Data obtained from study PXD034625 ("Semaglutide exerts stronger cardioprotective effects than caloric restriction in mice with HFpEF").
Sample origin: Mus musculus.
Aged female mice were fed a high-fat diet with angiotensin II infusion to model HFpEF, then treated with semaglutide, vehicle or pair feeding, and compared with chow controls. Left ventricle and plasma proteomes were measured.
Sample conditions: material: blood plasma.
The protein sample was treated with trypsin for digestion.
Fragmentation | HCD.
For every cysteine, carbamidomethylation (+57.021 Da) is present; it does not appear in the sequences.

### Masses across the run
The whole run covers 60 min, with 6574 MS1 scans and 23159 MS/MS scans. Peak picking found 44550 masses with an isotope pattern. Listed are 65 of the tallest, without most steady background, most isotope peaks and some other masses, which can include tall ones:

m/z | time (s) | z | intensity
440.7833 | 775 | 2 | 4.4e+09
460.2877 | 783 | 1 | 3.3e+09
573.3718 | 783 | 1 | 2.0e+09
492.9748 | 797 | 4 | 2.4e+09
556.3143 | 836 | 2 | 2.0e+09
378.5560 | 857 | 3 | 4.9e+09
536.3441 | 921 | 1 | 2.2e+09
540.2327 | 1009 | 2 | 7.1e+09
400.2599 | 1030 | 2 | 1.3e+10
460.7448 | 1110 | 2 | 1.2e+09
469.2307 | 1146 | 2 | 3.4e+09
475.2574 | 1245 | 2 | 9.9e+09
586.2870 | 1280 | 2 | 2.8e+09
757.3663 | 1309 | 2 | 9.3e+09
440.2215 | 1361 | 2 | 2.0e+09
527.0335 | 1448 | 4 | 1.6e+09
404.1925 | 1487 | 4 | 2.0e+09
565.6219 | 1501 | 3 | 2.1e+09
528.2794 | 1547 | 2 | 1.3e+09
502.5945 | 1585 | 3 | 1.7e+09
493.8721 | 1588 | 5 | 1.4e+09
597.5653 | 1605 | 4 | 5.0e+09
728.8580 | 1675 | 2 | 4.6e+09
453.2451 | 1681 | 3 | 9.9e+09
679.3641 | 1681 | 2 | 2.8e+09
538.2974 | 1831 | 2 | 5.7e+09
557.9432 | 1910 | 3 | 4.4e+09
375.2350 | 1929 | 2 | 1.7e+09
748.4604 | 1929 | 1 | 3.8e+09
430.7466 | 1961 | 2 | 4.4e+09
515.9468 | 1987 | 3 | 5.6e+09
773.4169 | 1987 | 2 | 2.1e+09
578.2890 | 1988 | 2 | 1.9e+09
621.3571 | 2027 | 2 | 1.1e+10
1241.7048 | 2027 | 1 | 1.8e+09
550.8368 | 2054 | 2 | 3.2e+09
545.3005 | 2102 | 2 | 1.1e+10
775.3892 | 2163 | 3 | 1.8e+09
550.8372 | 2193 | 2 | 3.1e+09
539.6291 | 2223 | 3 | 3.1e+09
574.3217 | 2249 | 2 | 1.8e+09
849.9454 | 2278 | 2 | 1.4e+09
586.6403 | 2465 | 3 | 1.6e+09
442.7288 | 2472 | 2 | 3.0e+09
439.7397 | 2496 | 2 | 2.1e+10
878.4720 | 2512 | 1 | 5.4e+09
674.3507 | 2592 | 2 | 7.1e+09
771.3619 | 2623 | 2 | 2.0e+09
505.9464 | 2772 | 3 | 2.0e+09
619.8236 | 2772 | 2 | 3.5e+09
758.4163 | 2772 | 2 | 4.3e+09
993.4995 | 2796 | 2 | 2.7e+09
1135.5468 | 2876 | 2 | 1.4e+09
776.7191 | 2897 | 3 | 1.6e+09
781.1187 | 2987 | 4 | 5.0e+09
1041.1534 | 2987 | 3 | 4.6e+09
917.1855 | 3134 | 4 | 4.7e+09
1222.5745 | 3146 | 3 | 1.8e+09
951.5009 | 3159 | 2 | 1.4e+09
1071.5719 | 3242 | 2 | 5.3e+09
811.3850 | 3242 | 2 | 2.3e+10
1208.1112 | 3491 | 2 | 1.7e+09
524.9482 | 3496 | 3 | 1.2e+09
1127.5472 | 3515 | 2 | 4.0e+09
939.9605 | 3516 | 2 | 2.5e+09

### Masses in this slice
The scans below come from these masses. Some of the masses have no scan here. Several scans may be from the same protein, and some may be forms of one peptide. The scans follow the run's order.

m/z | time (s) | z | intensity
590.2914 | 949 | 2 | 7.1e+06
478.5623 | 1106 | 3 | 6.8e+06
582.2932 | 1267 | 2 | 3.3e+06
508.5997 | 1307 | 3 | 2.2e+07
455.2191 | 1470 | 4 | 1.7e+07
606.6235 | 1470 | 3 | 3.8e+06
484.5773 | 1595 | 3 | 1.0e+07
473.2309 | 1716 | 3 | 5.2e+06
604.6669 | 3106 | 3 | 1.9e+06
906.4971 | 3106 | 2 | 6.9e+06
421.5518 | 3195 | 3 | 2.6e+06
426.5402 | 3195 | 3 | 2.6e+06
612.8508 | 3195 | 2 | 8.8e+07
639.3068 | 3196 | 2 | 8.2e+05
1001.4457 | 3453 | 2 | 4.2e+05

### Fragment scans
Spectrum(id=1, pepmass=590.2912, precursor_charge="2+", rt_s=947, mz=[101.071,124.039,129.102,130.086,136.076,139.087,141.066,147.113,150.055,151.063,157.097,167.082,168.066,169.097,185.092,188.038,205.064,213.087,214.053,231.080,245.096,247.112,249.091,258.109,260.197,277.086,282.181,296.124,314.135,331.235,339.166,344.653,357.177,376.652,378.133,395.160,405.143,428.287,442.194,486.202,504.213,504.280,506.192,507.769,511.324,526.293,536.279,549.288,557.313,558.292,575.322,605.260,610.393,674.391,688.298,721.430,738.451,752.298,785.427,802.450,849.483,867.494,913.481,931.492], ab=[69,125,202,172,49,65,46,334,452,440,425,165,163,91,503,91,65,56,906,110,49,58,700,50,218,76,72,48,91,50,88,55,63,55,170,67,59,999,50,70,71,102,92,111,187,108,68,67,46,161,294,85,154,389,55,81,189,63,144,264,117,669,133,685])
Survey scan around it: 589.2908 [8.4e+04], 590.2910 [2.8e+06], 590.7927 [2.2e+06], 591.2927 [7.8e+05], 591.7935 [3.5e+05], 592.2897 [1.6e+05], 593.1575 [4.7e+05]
Candidates:
  TM(+15.99)EQVM(+15.99)PALK (very high, 99%)
Source protein: Apolipoprotein B-100 (Apob, E9Q414)
Ion assignments: 101.071: immonium Q, 129.102: y1-H2O, 130.086: y1-NH3, 147.113: y1, 169.097: internal PA, 185.092: b2-CH4SO, 231.080: b2-H2O, 245.096: internal M(+15.99)P, 247.112: internal VM(+15.99), 249.091: b2, 258.109: internal EQ, 260.197: y2, 277.086: internal M(+15.99)E, 282.181: internal PAL, 314.135: b3-CH4SO, 331.235: y3, 339.166: internal EQV-H2O, 357.177: internal EQV, 378.133: b3, 405.143: internal M(+15.99)EQ, 428.287: y4, 442.194: b4-CH4SO, 504.213: internal M(+15.99)EQV, 506.192: b4, 511.324: y5-CH4SO, 558.292: y5-NH3, 575.322: y5, 605.260: b5, 610.393: y6-CH4SO, 674.391: y6, 688.298: b6-CH4SO, 738.451: y7-CH4SO, 752.298: b6, 785.427: y7-NH3, 802.450: y7, 867.494: y8-CH4SO, 913.481: y8-H2O, 931.492: y8

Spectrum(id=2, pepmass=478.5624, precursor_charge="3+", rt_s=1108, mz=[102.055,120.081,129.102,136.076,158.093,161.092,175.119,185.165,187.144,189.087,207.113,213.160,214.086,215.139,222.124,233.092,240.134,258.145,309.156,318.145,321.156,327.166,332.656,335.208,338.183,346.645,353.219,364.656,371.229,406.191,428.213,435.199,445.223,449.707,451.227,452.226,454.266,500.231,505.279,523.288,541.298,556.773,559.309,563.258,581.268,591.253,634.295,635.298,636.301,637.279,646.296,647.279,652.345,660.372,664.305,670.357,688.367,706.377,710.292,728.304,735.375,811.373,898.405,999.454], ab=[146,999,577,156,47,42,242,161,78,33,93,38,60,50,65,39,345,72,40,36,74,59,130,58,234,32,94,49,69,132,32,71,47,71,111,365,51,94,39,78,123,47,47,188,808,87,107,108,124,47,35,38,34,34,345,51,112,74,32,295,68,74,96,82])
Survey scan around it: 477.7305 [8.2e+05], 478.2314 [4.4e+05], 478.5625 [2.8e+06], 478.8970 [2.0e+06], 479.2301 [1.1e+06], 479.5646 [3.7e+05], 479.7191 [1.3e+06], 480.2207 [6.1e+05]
Candidates:
  EKITSFM(+15.99)ENYR (very high, 99%)
Source protein: Apolipoprotein B-100 (Apob, E9Q414)
Ion assignments: 102.055: a1, 120.081: immonium F, 136.076: immonium Y, 158.093: y1-NH3, 161.092: internal TS-CO, 175.119: y1, 187.144: internal IT-CO, 189.087: internal TS, 215.139: internal IT, 240.134: b2-H2O, 258.145: b2, 321.156: y2-NH3, 332.656: y5-CH4SO^2, 338.183: y2, 353.219: b3-H2O, 364.656: y5^2, 371.229: b3, 435.199: y3-NH3, 452.226: y3, 454.266: b4-H2O, 541.298: b5-H2O, 559.309: b5, 563.258: y4-H2O, 581.268: y4, 664.305: y5-CH4SO, 688.367: b6-H2O, 706.377: b6, 710.292: y5-H2O, 728.304: y5, 811.373: y6-CH4SO, 898.405: y7-CH4SO, 999.454: y8-CH4SO

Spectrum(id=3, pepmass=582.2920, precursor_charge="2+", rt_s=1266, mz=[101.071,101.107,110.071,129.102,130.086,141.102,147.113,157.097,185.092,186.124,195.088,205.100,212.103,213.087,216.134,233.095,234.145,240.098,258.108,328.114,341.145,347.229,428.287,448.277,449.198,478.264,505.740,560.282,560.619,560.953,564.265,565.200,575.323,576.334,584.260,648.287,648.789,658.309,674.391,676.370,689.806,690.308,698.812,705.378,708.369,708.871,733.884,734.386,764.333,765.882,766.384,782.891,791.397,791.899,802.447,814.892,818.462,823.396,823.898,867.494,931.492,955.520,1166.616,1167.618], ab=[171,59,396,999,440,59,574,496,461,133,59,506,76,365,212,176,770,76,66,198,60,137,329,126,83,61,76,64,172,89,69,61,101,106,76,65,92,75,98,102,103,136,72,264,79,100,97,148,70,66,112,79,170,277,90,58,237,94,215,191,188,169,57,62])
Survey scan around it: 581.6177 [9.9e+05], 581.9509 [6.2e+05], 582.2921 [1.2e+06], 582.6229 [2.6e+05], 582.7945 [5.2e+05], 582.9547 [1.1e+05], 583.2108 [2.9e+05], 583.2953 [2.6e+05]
Compared with scan 1, the neutral mass is about 16.00 Da lighter. Shared peaks include scan 1's y1, y4, y5, y6, y7 and y8. Moved by the same mass: scan 1's b2 to 233.095.
Candidates:
  TMEQVM(+15.99)PALK (very high, 99%)
Source protein: Apolipoprotein B-100 (Apob, E9Q414)
Ion assignments: 101.071: immonium Q, 101.107: immonium K, 129.102: y1-H2O, 130.086: y1-NH3, 147.113: y1, 205.100: a2, 233.095: b2, 428.287: y4, 575.323: y5, 674.391: y6, 802.447: y7, 867.494: y8-CH4SO, 931.492: y8

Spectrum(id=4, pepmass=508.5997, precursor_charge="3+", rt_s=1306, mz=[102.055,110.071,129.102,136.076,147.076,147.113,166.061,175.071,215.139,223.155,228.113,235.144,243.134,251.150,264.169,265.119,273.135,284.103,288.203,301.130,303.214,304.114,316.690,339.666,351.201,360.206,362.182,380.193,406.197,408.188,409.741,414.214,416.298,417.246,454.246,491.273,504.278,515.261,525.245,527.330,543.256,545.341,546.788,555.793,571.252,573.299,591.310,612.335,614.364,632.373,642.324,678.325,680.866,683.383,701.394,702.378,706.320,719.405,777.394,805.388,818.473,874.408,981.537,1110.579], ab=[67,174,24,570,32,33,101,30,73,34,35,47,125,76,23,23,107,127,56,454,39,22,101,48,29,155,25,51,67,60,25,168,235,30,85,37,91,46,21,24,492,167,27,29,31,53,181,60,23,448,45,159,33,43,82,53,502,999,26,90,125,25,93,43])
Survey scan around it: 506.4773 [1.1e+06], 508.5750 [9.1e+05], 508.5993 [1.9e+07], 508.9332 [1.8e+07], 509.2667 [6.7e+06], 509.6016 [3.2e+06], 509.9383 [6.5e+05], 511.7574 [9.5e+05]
Candidates:
  YHLEYVSSELRK (very high, 99%)
Source protein: Apolipoprotein B-100 (Apob, E9Q414)
Ion assignments: 102.055: immonium E, 110.071: immonium H, 129.102: y1-H2O, 136.076: immonium Y, 147.076: internal SS-CO, 147.113: y1, 175.071: internal SS, 215.139: internal LE-CO, 223.155: internal HL-CO, 243.134: internal LE, 251.150: internal HL, 264.169: y4-H2O^2, 273.135: a2, 301.130: b2, 303.214: y2, 304.114: internal SSE, 316.690: y5^2, 351.201: y6-H2O^2, 360.206: y6^2, 362.182: internal HLE-H2O, 380.193: internal HLE, 406.197: internal LEY, 409.741: y7^2, 414.214: b3, 416.298: y3, 454.246: y11^3, 491.273: y8^2, 515.261: a4, 525.245: b4-H2O, 527.330: y4-H2O, 543.256: b4, 545.341: y4, 546.788: y9-H2O^2, 555.793: y9^2, 612.335: y10^2, 614.364: y5-H2O, 632.373: y5, 678.325: a5, 680.866: y11^2, 701.394: y6-H2O, 702.378: y6-NH3, 706.320: b5, 719.405: y6, 777.394: a6, 805.388: b6, 818.473: y7, 874.408: b7-H2O, 981.537: y8, 1110.579: y9

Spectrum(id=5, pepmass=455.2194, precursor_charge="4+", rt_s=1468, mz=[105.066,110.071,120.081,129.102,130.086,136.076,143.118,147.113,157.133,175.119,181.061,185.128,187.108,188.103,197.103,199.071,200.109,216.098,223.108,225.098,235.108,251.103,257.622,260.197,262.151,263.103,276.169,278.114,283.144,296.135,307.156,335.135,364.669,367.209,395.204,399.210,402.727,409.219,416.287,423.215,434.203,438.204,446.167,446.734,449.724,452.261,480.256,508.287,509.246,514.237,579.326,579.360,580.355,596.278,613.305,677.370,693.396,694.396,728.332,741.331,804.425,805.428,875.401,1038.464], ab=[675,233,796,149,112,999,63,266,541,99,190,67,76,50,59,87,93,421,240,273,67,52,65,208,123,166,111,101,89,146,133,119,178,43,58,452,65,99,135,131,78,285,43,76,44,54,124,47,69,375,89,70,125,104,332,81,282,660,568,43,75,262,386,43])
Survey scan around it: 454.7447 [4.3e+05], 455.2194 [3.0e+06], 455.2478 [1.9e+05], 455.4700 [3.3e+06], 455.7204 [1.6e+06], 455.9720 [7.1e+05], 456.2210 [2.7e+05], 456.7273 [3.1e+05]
Candidates:
  ALSHAVNSYFDVDHSR (very high, 99%)
Source protein: Apolipoprotein B-100 (Apob, E9Q414)
Ion assignments: 110.071: immonium H, 120.081: immonium F, 136.076: immonium Y, 157.133: a2, 175.119: y1, 185.128: b2, 197.103: internal SH-CO, 200.109: y3^2, 223.108: internal SY-CO, 225.098: internal SH, 235.108: internal FD-CO, 251.103: internal SY, 257.622: y4^2, 262.151: y2, 263.103: internal FD, 296.135: internal SHA, 307.156: y5^2, 364.669: y6^2, 395.204: internal SHAV, 399.210: y3, 409.219: b4, 438.204: y7^2, 452.261: a5, 480.256: b5, 514.237: y4, 579.326: b6, 596.278: y5-NH3, 613.305: y5, 728.332: y6, 875.401: y7, 1038.464: y8

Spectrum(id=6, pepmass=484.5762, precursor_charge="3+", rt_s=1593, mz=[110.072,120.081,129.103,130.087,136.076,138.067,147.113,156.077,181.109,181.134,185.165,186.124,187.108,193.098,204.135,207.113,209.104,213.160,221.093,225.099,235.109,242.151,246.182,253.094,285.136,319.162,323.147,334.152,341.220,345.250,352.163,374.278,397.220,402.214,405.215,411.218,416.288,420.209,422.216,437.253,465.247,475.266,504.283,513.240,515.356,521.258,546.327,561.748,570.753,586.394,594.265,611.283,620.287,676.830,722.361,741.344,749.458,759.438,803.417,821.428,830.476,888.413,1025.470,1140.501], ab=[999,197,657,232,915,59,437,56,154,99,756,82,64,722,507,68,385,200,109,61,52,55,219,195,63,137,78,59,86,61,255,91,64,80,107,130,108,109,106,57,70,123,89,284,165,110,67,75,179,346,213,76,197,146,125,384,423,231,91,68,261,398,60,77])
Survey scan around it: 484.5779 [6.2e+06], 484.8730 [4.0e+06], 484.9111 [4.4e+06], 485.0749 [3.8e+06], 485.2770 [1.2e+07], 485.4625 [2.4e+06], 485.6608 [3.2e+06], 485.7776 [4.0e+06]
Candidates:
  VLVDHFGYTTDGK (very high, 99%)
Source protein: Apolipoprotein B-100 (Apob, E9Q414)
Ion assignments: 110.072: immonium H, 120.081: immonium F, 129.103: y1-H2O, 130.087: y1-NH3, 136.076: immonium Y, 147.113: y1, 185.165: a2, 186.124: y2-H2O, 187.108: y2-NH3, 193.098: internal GY-CO, 204.135: y2, 213.160: b2, 221.093: internal GY, 225.099: internal DH-CO, 253.094: internal DH, 285.136: internal HF, 319.162: y3, 334.152: y6-NH3^2, 352.163: internal VDH, 420.209: y4, 465.247: internal LVDH, 513.240: y9^2, 521.258: y5, 561.748: y10-H2O^2, 570.753: y10^2, 611.283: y11-H2O^2, 620.287: y11^2, 676.830: y12^2, 741.344: y7, 888.413: y8, 1025.470: y9, 1140.501: y10

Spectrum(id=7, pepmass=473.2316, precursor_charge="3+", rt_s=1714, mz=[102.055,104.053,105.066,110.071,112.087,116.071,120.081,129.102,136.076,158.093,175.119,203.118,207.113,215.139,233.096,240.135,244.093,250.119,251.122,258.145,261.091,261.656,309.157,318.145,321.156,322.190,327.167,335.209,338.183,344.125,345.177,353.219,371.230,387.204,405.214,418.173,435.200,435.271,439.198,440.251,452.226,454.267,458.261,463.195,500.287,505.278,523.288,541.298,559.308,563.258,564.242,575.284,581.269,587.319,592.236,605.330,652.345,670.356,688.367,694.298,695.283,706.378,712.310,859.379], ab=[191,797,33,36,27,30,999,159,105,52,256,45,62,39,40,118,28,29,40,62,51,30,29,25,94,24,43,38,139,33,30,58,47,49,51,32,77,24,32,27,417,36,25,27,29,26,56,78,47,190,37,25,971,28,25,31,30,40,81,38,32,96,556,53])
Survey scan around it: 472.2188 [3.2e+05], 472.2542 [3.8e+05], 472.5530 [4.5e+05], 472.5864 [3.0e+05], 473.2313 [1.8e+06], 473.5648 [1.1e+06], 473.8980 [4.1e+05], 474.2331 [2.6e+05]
Relative to scan 2, this peptide measures about 15.99 Da lighter. Recurring here: scan 2's b2, b3, b5, b6, y1, y2, y3 and y4. Shifted by that mass: that scan's y5 to 712.310.
Candidates:
  EKITSFMENYR (very high, 99%)
Source protein: Apolipoprotein B-100 (Apob, E9Q414)
Ion assignments: 102.055: a1, 104.053: immonium M, 112.087: immonium R-NH3, 120.081: immonium F, 136.076: immonium Y, 158.093: y1-NH3, 175.119: y1, 215.139: internal IT, 233.096: internal ME-CO, 240.135: b2-H2O, 244.093: internal EN, 258.145: b2, 261.091: internal ME, 321.156: y2-NH3, 338.183: y2, 345.177: b6-NH3^2, 353.219: b3-H2O, 371.230: b3, 435.200: y3-NH3, 452.226: y3, 454.267: b4-H2O, 541.298: b5-H2O, 559.308: b5, 563.258: y4-H2O, 564.242: y4-NH3, 581.269: y4, 688.367: b6-H2O, 694.298: y5-H2O, 695.283: y5-NH3, 706.378: b6, 712.310: y5, 859.379: y6

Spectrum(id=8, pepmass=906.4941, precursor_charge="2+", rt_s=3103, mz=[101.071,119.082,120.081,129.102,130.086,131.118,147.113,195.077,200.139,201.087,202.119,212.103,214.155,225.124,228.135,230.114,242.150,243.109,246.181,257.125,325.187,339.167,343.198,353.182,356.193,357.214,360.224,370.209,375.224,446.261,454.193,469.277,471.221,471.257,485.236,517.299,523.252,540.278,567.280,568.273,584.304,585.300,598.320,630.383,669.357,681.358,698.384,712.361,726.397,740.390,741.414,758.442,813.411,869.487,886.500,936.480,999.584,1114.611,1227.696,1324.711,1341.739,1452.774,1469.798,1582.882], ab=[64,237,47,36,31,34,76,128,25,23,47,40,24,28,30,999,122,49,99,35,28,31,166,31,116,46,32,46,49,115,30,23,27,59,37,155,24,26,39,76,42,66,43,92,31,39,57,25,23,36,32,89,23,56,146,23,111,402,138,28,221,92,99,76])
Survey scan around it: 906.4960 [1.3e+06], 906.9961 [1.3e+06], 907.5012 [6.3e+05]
Candidates:
  TQIQNIDIQQLAAEVK (very high, 99%)
Source protein: Apolipoprotein B-100 (Apob, E9Q414)
Ion assignments: 101.071: immonium Q, 129.102: y1-H2O, 130.086: y1-NH3, 147.113: y1, 200.139: internal NI-CO, 201.087: internal AE, 202.119: a2, 212.103: b2-H2O, 214.155: internal QI-CO, 228.135: internal NI, 230.114: b2, 242.150: internal QI, 243.109: internal QN, 246.181: y2, 257.125: internal QQ, 325.187: b3-H2O, 343.198: b3, 356.193: internal IQN, 357.214: y3-H2O, 370.209: internal QIQ, 375.224: y3, 446.261: y4, 469.277: internal IQNI, 471.221: internal QNID, 471.257: b4, 485.236: internal DIQQ, 517.299: y5, 568.273: b5-NH3, 585.300: b5, 630.383: y6, 681.358: b6-NH3, 698.384: b6, 726.397: y13-H2O^2, 741.414: y7-NH3, 758.442: y7, 813.411: b7, 886.500: y8, 999.584: y9, 1114.611: y10, 1227.696: y11, 1324.711: y12-NH3, 1341.739: y12, 1452.774: y13-NH3, 1469.798: y13, 1582.882: y14

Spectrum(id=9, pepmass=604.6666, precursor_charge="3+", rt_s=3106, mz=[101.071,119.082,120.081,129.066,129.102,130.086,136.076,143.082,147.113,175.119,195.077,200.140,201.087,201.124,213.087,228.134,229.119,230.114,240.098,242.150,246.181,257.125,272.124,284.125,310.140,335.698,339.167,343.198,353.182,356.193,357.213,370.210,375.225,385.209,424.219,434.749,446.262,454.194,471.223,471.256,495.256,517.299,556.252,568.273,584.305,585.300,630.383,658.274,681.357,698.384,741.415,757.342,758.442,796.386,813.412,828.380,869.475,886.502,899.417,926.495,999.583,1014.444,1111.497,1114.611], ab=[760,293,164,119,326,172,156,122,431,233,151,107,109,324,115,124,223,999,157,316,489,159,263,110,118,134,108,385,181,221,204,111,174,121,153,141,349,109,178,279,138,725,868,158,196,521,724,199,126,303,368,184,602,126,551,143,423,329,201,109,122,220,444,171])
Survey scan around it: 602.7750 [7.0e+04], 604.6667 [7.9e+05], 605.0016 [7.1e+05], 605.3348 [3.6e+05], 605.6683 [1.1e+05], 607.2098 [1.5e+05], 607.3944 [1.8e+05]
Same neutral mass as scan 8, at another charge and at about the same time. Shared peaks include scan 8's y3, y4, y5, y6, y7, y8, y9 and y10.
Candidates:
  TQIQNIDIQQLAAEVK (very high, 99%)
Source protein: Apolipoprotein B-100 (Apob, E9Q414)
Ion assignments: 101.071: immonium Q, 129.102: y1-H2O, 130.086: y1-NH3, 143.082: internal AA, 147.113: y1, 200.140: internal NI-CO, 201.087: internal AE, 201.124: internal ID-CO, 213.087: b2-NH3, 228.134: internal NI, 229.119: internal ID, 230.114: b2, 242.150: internal QI, 246.181: y2, 257.125: internal QQ, 272.124: internal AAE, 343.198: b3, 356.193: internal IQN, 357.213: y3-H2O, 370.210: internal QIQ, 375.225: y3, 385.209: internal LAAE, 434.749: y8-H2O^2, 446.262: y4, 471.223: internal QNID, 471.256: b4, 517.299: y5, 568.273: b5-NH3, 585.300: b5, 630.383: y6, 681.357: b6-NH3, 698.384: b6, 741.415: y7-NH3, 758.442: y7, 796.386: b7-NH3, 813.412: b7, 869.475: y8-NH3, 886.502: y8, 926.495: b8, 999.583: y9, 1114.611: y10

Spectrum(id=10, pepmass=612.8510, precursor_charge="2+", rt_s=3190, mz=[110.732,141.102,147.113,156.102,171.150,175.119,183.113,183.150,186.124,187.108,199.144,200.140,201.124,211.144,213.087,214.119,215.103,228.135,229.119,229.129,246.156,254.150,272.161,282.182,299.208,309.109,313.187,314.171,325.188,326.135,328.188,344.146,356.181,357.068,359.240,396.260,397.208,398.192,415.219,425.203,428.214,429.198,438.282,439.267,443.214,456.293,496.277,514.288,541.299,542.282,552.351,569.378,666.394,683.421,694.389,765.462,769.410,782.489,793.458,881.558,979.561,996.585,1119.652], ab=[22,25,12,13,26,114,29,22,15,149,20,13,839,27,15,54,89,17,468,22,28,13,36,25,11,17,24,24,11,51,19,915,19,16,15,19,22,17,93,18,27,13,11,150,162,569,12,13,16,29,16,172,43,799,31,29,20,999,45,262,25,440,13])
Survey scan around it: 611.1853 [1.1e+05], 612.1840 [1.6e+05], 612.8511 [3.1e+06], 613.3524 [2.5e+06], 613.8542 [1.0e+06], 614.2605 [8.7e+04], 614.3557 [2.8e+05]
Candidates:
  DLDVVNIPLAR (very high, 99%)
Source protein: Apolipoprotein B-100 (Apob, E9Q414)
Ion assignments: 171.150: internal VV-CO, 175.119: y1, 183.150: internal IP-CO, 186.124: internal VN-CO, 187.108: internal DV-CO, 199.144: internal VV, 200.140: internal NI-CO, 201.124: a2, 211.144: internal IP, 214.119: internal VN, 215.103: internal DV, 228.135: internal NI, 229.119: b2, 229.129: y2-NH3, 246.156: y2, 282.182: internal PLA, 313.187: internal VVN, 314.171: internal DVV, 325.188: internal NIP, 326.135: b3-H2O, 328.188: internal LDV, 344.146: b3, 359.240: y3, 415.219: a4, 425.203: b4-H2O, 428.214: internal DVVN, 438.282: y4-H2O, 439.267: y4-NH3, 443.214: b4, 456.293: y4, 514.288: a5, 542.282: b5, 552.351: y5-NH3, 569.378: y5, 666.394: y6-NH3, 683.421: y6, 765.462: y7-NH3, 769.410: b7, 782.489: y7, 881.558: y8, 996.585: y9

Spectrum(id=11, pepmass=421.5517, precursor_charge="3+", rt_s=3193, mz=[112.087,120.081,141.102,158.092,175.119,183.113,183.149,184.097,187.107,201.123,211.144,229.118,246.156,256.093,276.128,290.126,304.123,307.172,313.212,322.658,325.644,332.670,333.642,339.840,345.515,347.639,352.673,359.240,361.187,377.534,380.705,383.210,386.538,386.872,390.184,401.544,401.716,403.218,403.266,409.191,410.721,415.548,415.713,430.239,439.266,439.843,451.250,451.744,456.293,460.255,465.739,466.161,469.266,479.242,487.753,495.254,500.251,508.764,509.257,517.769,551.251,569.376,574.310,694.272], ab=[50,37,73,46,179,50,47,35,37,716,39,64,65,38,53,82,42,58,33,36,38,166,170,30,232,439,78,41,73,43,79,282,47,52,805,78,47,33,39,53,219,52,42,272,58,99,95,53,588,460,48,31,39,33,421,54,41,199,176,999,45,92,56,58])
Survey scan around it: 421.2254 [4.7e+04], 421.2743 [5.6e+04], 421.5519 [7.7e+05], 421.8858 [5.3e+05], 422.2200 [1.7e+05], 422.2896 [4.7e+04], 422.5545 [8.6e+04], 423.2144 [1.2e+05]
Candidates: not identified

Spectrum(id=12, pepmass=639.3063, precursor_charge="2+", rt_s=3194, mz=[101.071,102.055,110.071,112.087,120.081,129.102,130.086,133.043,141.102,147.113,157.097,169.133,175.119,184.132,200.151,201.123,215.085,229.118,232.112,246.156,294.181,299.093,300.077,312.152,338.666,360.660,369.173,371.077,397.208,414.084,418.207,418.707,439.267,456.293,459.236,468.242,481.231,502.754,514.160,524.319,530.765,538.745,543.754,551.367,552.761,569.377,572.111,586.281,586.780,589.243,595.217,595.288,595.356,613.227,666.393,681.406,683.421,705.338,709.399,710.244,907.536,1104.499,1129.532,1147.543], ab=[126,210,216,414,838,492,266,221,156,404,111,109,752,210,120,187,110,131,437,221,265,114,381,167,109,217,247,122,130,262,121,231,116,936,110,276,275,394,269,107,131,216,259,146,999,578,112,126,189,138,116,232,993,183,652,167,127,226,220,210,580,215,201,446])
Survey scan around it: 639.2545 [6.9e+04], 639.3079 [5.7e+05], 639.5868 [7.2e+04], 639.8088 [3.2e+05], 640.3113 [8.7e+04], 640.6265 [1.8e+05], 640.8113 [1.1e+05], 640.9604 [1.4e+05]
Compared with scan 10, the neutral mass is about 52.91 Da heavier. Shared peaks include scan 10's b2, y1, y2, y4, y5 and y6.
Candidates:
  DLDVVNIPLAR with an iron(III) ion in place of three protons (+52.911 Da) (unlocalised) (high, 90%)
Source protein: Apolipoprotein B-100 (Apob, E9Q414)
Ion assignments: 112.087: immonium R-NH3, 175.119: y1, 201.123: a2, 229.118: b2, 246.156: y2, 439.267: y4-NH3, 456.293: y4, 569.377: y5, 666.393: y6-NH3, 683.421: y6

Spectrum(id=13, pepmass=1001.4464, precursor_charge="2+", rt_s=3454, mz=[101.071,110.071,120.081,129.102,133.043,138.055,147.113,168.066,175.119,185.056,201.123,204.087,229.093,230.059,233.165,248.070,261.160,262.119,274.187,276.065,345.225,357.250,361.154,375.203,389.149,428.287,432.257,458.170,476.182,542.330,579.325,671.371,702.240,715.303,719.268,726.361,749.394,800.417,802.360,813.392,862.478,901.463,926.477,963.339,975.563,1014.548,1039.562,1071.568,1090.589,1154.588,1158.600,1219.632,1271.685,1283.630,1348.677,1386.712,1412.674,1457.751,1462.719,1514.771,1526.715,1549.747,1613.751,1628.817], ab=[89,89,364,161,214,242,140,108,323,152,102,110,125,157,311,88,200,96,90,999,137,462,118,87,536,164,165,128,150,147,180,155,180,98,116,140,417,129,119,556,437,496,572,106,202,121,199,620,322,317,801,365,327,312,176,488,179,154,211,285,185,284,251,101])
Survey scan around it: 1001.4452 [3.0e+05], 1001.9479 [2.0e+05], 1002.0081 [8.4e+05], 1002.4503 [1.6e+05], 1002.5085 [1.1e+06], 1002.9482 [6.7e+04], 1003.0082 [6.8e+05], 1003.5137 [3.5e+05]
Candidates:
  CDLSNEEDILSM(+15.99)FSAVR (very high, 99%)
Source protein: Dehydrogenase/reductase SDR family member 11 (Dhrs11, Q3U0B3)
Ion assignments: 120.081: immonium F, 133.043: a1, 175.119: y1, 201.123: internal LS, 248.070: a2, 274.187: y2, 276.065: b2, 345.225: y3, 361.154: a3, 389.149: b3, 432.257: y4, 458.170: b4-H2O, 476.182: b4, 579.325: y5, 702.240: b6-NH3, 719.268: b6, 726.361: y6, 749.394: y7-CH4SO, 813.392: y7, 862.478: y8-CH4SO, 926.477: y8, 963.339: b8, 975.563: y9-CH4SO, 1039.562: y9, 1090.589: y10-CH4SO, 1154.588: y10, 1219.632: y11-CH4SO, 1283.630: y11, 1348.677: y12-CH4SO, 1412.674: y12, 1462.719: y13-CH4SO, 1526.715: y13, 1549.747: y14-CH4SO, 1613.751: y14
Likely co-fragmented peptide: IFNNGADLSGITEENAPLK/2 at m/z 1002.01, with 147.113: y1, 261.160: b2, 357.250: y3, 375.203: b3, 428.287: y4, 542.330: y5, 671.371: y6, 800.417: y7, 901.463: y8, 1014.548: y9, 1071.568: y10, 1158.600: y11, 1271.685: y12, 1386.712: y13, 1457.751: y14, 1514.771: y15, 1628.817: y16

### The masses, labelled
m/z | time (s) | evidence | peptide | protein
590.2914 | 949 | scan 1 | TM(+15.99)EQVM(+15.99)PALK | Apob
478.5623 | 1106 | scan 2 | EKITSFM(+15.99)ENYR | Apob
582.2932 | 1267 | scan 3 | TMEQVM(+15.99)PALK | Apob
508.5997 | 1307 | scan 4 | YHLEYVSSELRK | Apob
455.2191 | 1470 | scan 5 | ALSHAVNSYFDVDHSR | Apob
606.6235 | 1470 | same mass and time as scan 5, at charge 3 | ALSHAVNSYFDVDHSR | Apob
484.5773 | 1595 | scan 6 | VLVDHFGYTTDGK | Apob
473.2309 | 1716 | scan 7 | EKITSFMENYR | Apob
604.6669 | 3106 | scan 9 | TQIQNIDIQQLAAEVK | Apob
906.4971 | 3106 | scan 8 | TQIQNIDIQQLAAEVK | Apob
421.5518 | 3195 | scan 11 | unknown | -
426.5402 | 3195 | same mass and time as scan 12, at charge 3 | DLDVVNIPLAR + an iron(III) ion in place of three protons (+52.911 Da) (site open) | Apob
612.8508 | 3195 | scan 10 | DLDVVNIPLAR | Apob
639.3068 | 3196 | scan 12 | DLDVVNIPLAR with an iron(III) ion in place of three protons (+52.911 Da); the site is not settled | Apob
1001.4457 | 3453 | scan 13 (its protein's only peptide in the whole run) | CDLSNEEDILSM(+15.99)FSAVR | Dhrs11 (rests on one peptide)

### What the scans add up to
- Scans 1, 2, 3, 4, 5, 6, 7, 8, 9, 10 and 12: 7 peptides of Apolipoprotein B-100 (Apob, E9Q414). These scans cover residues 444-459, 498-507, 733-745, 2139-2149, 2270-2285, 2689-2699 and 4053-4064 of its 4505 residues.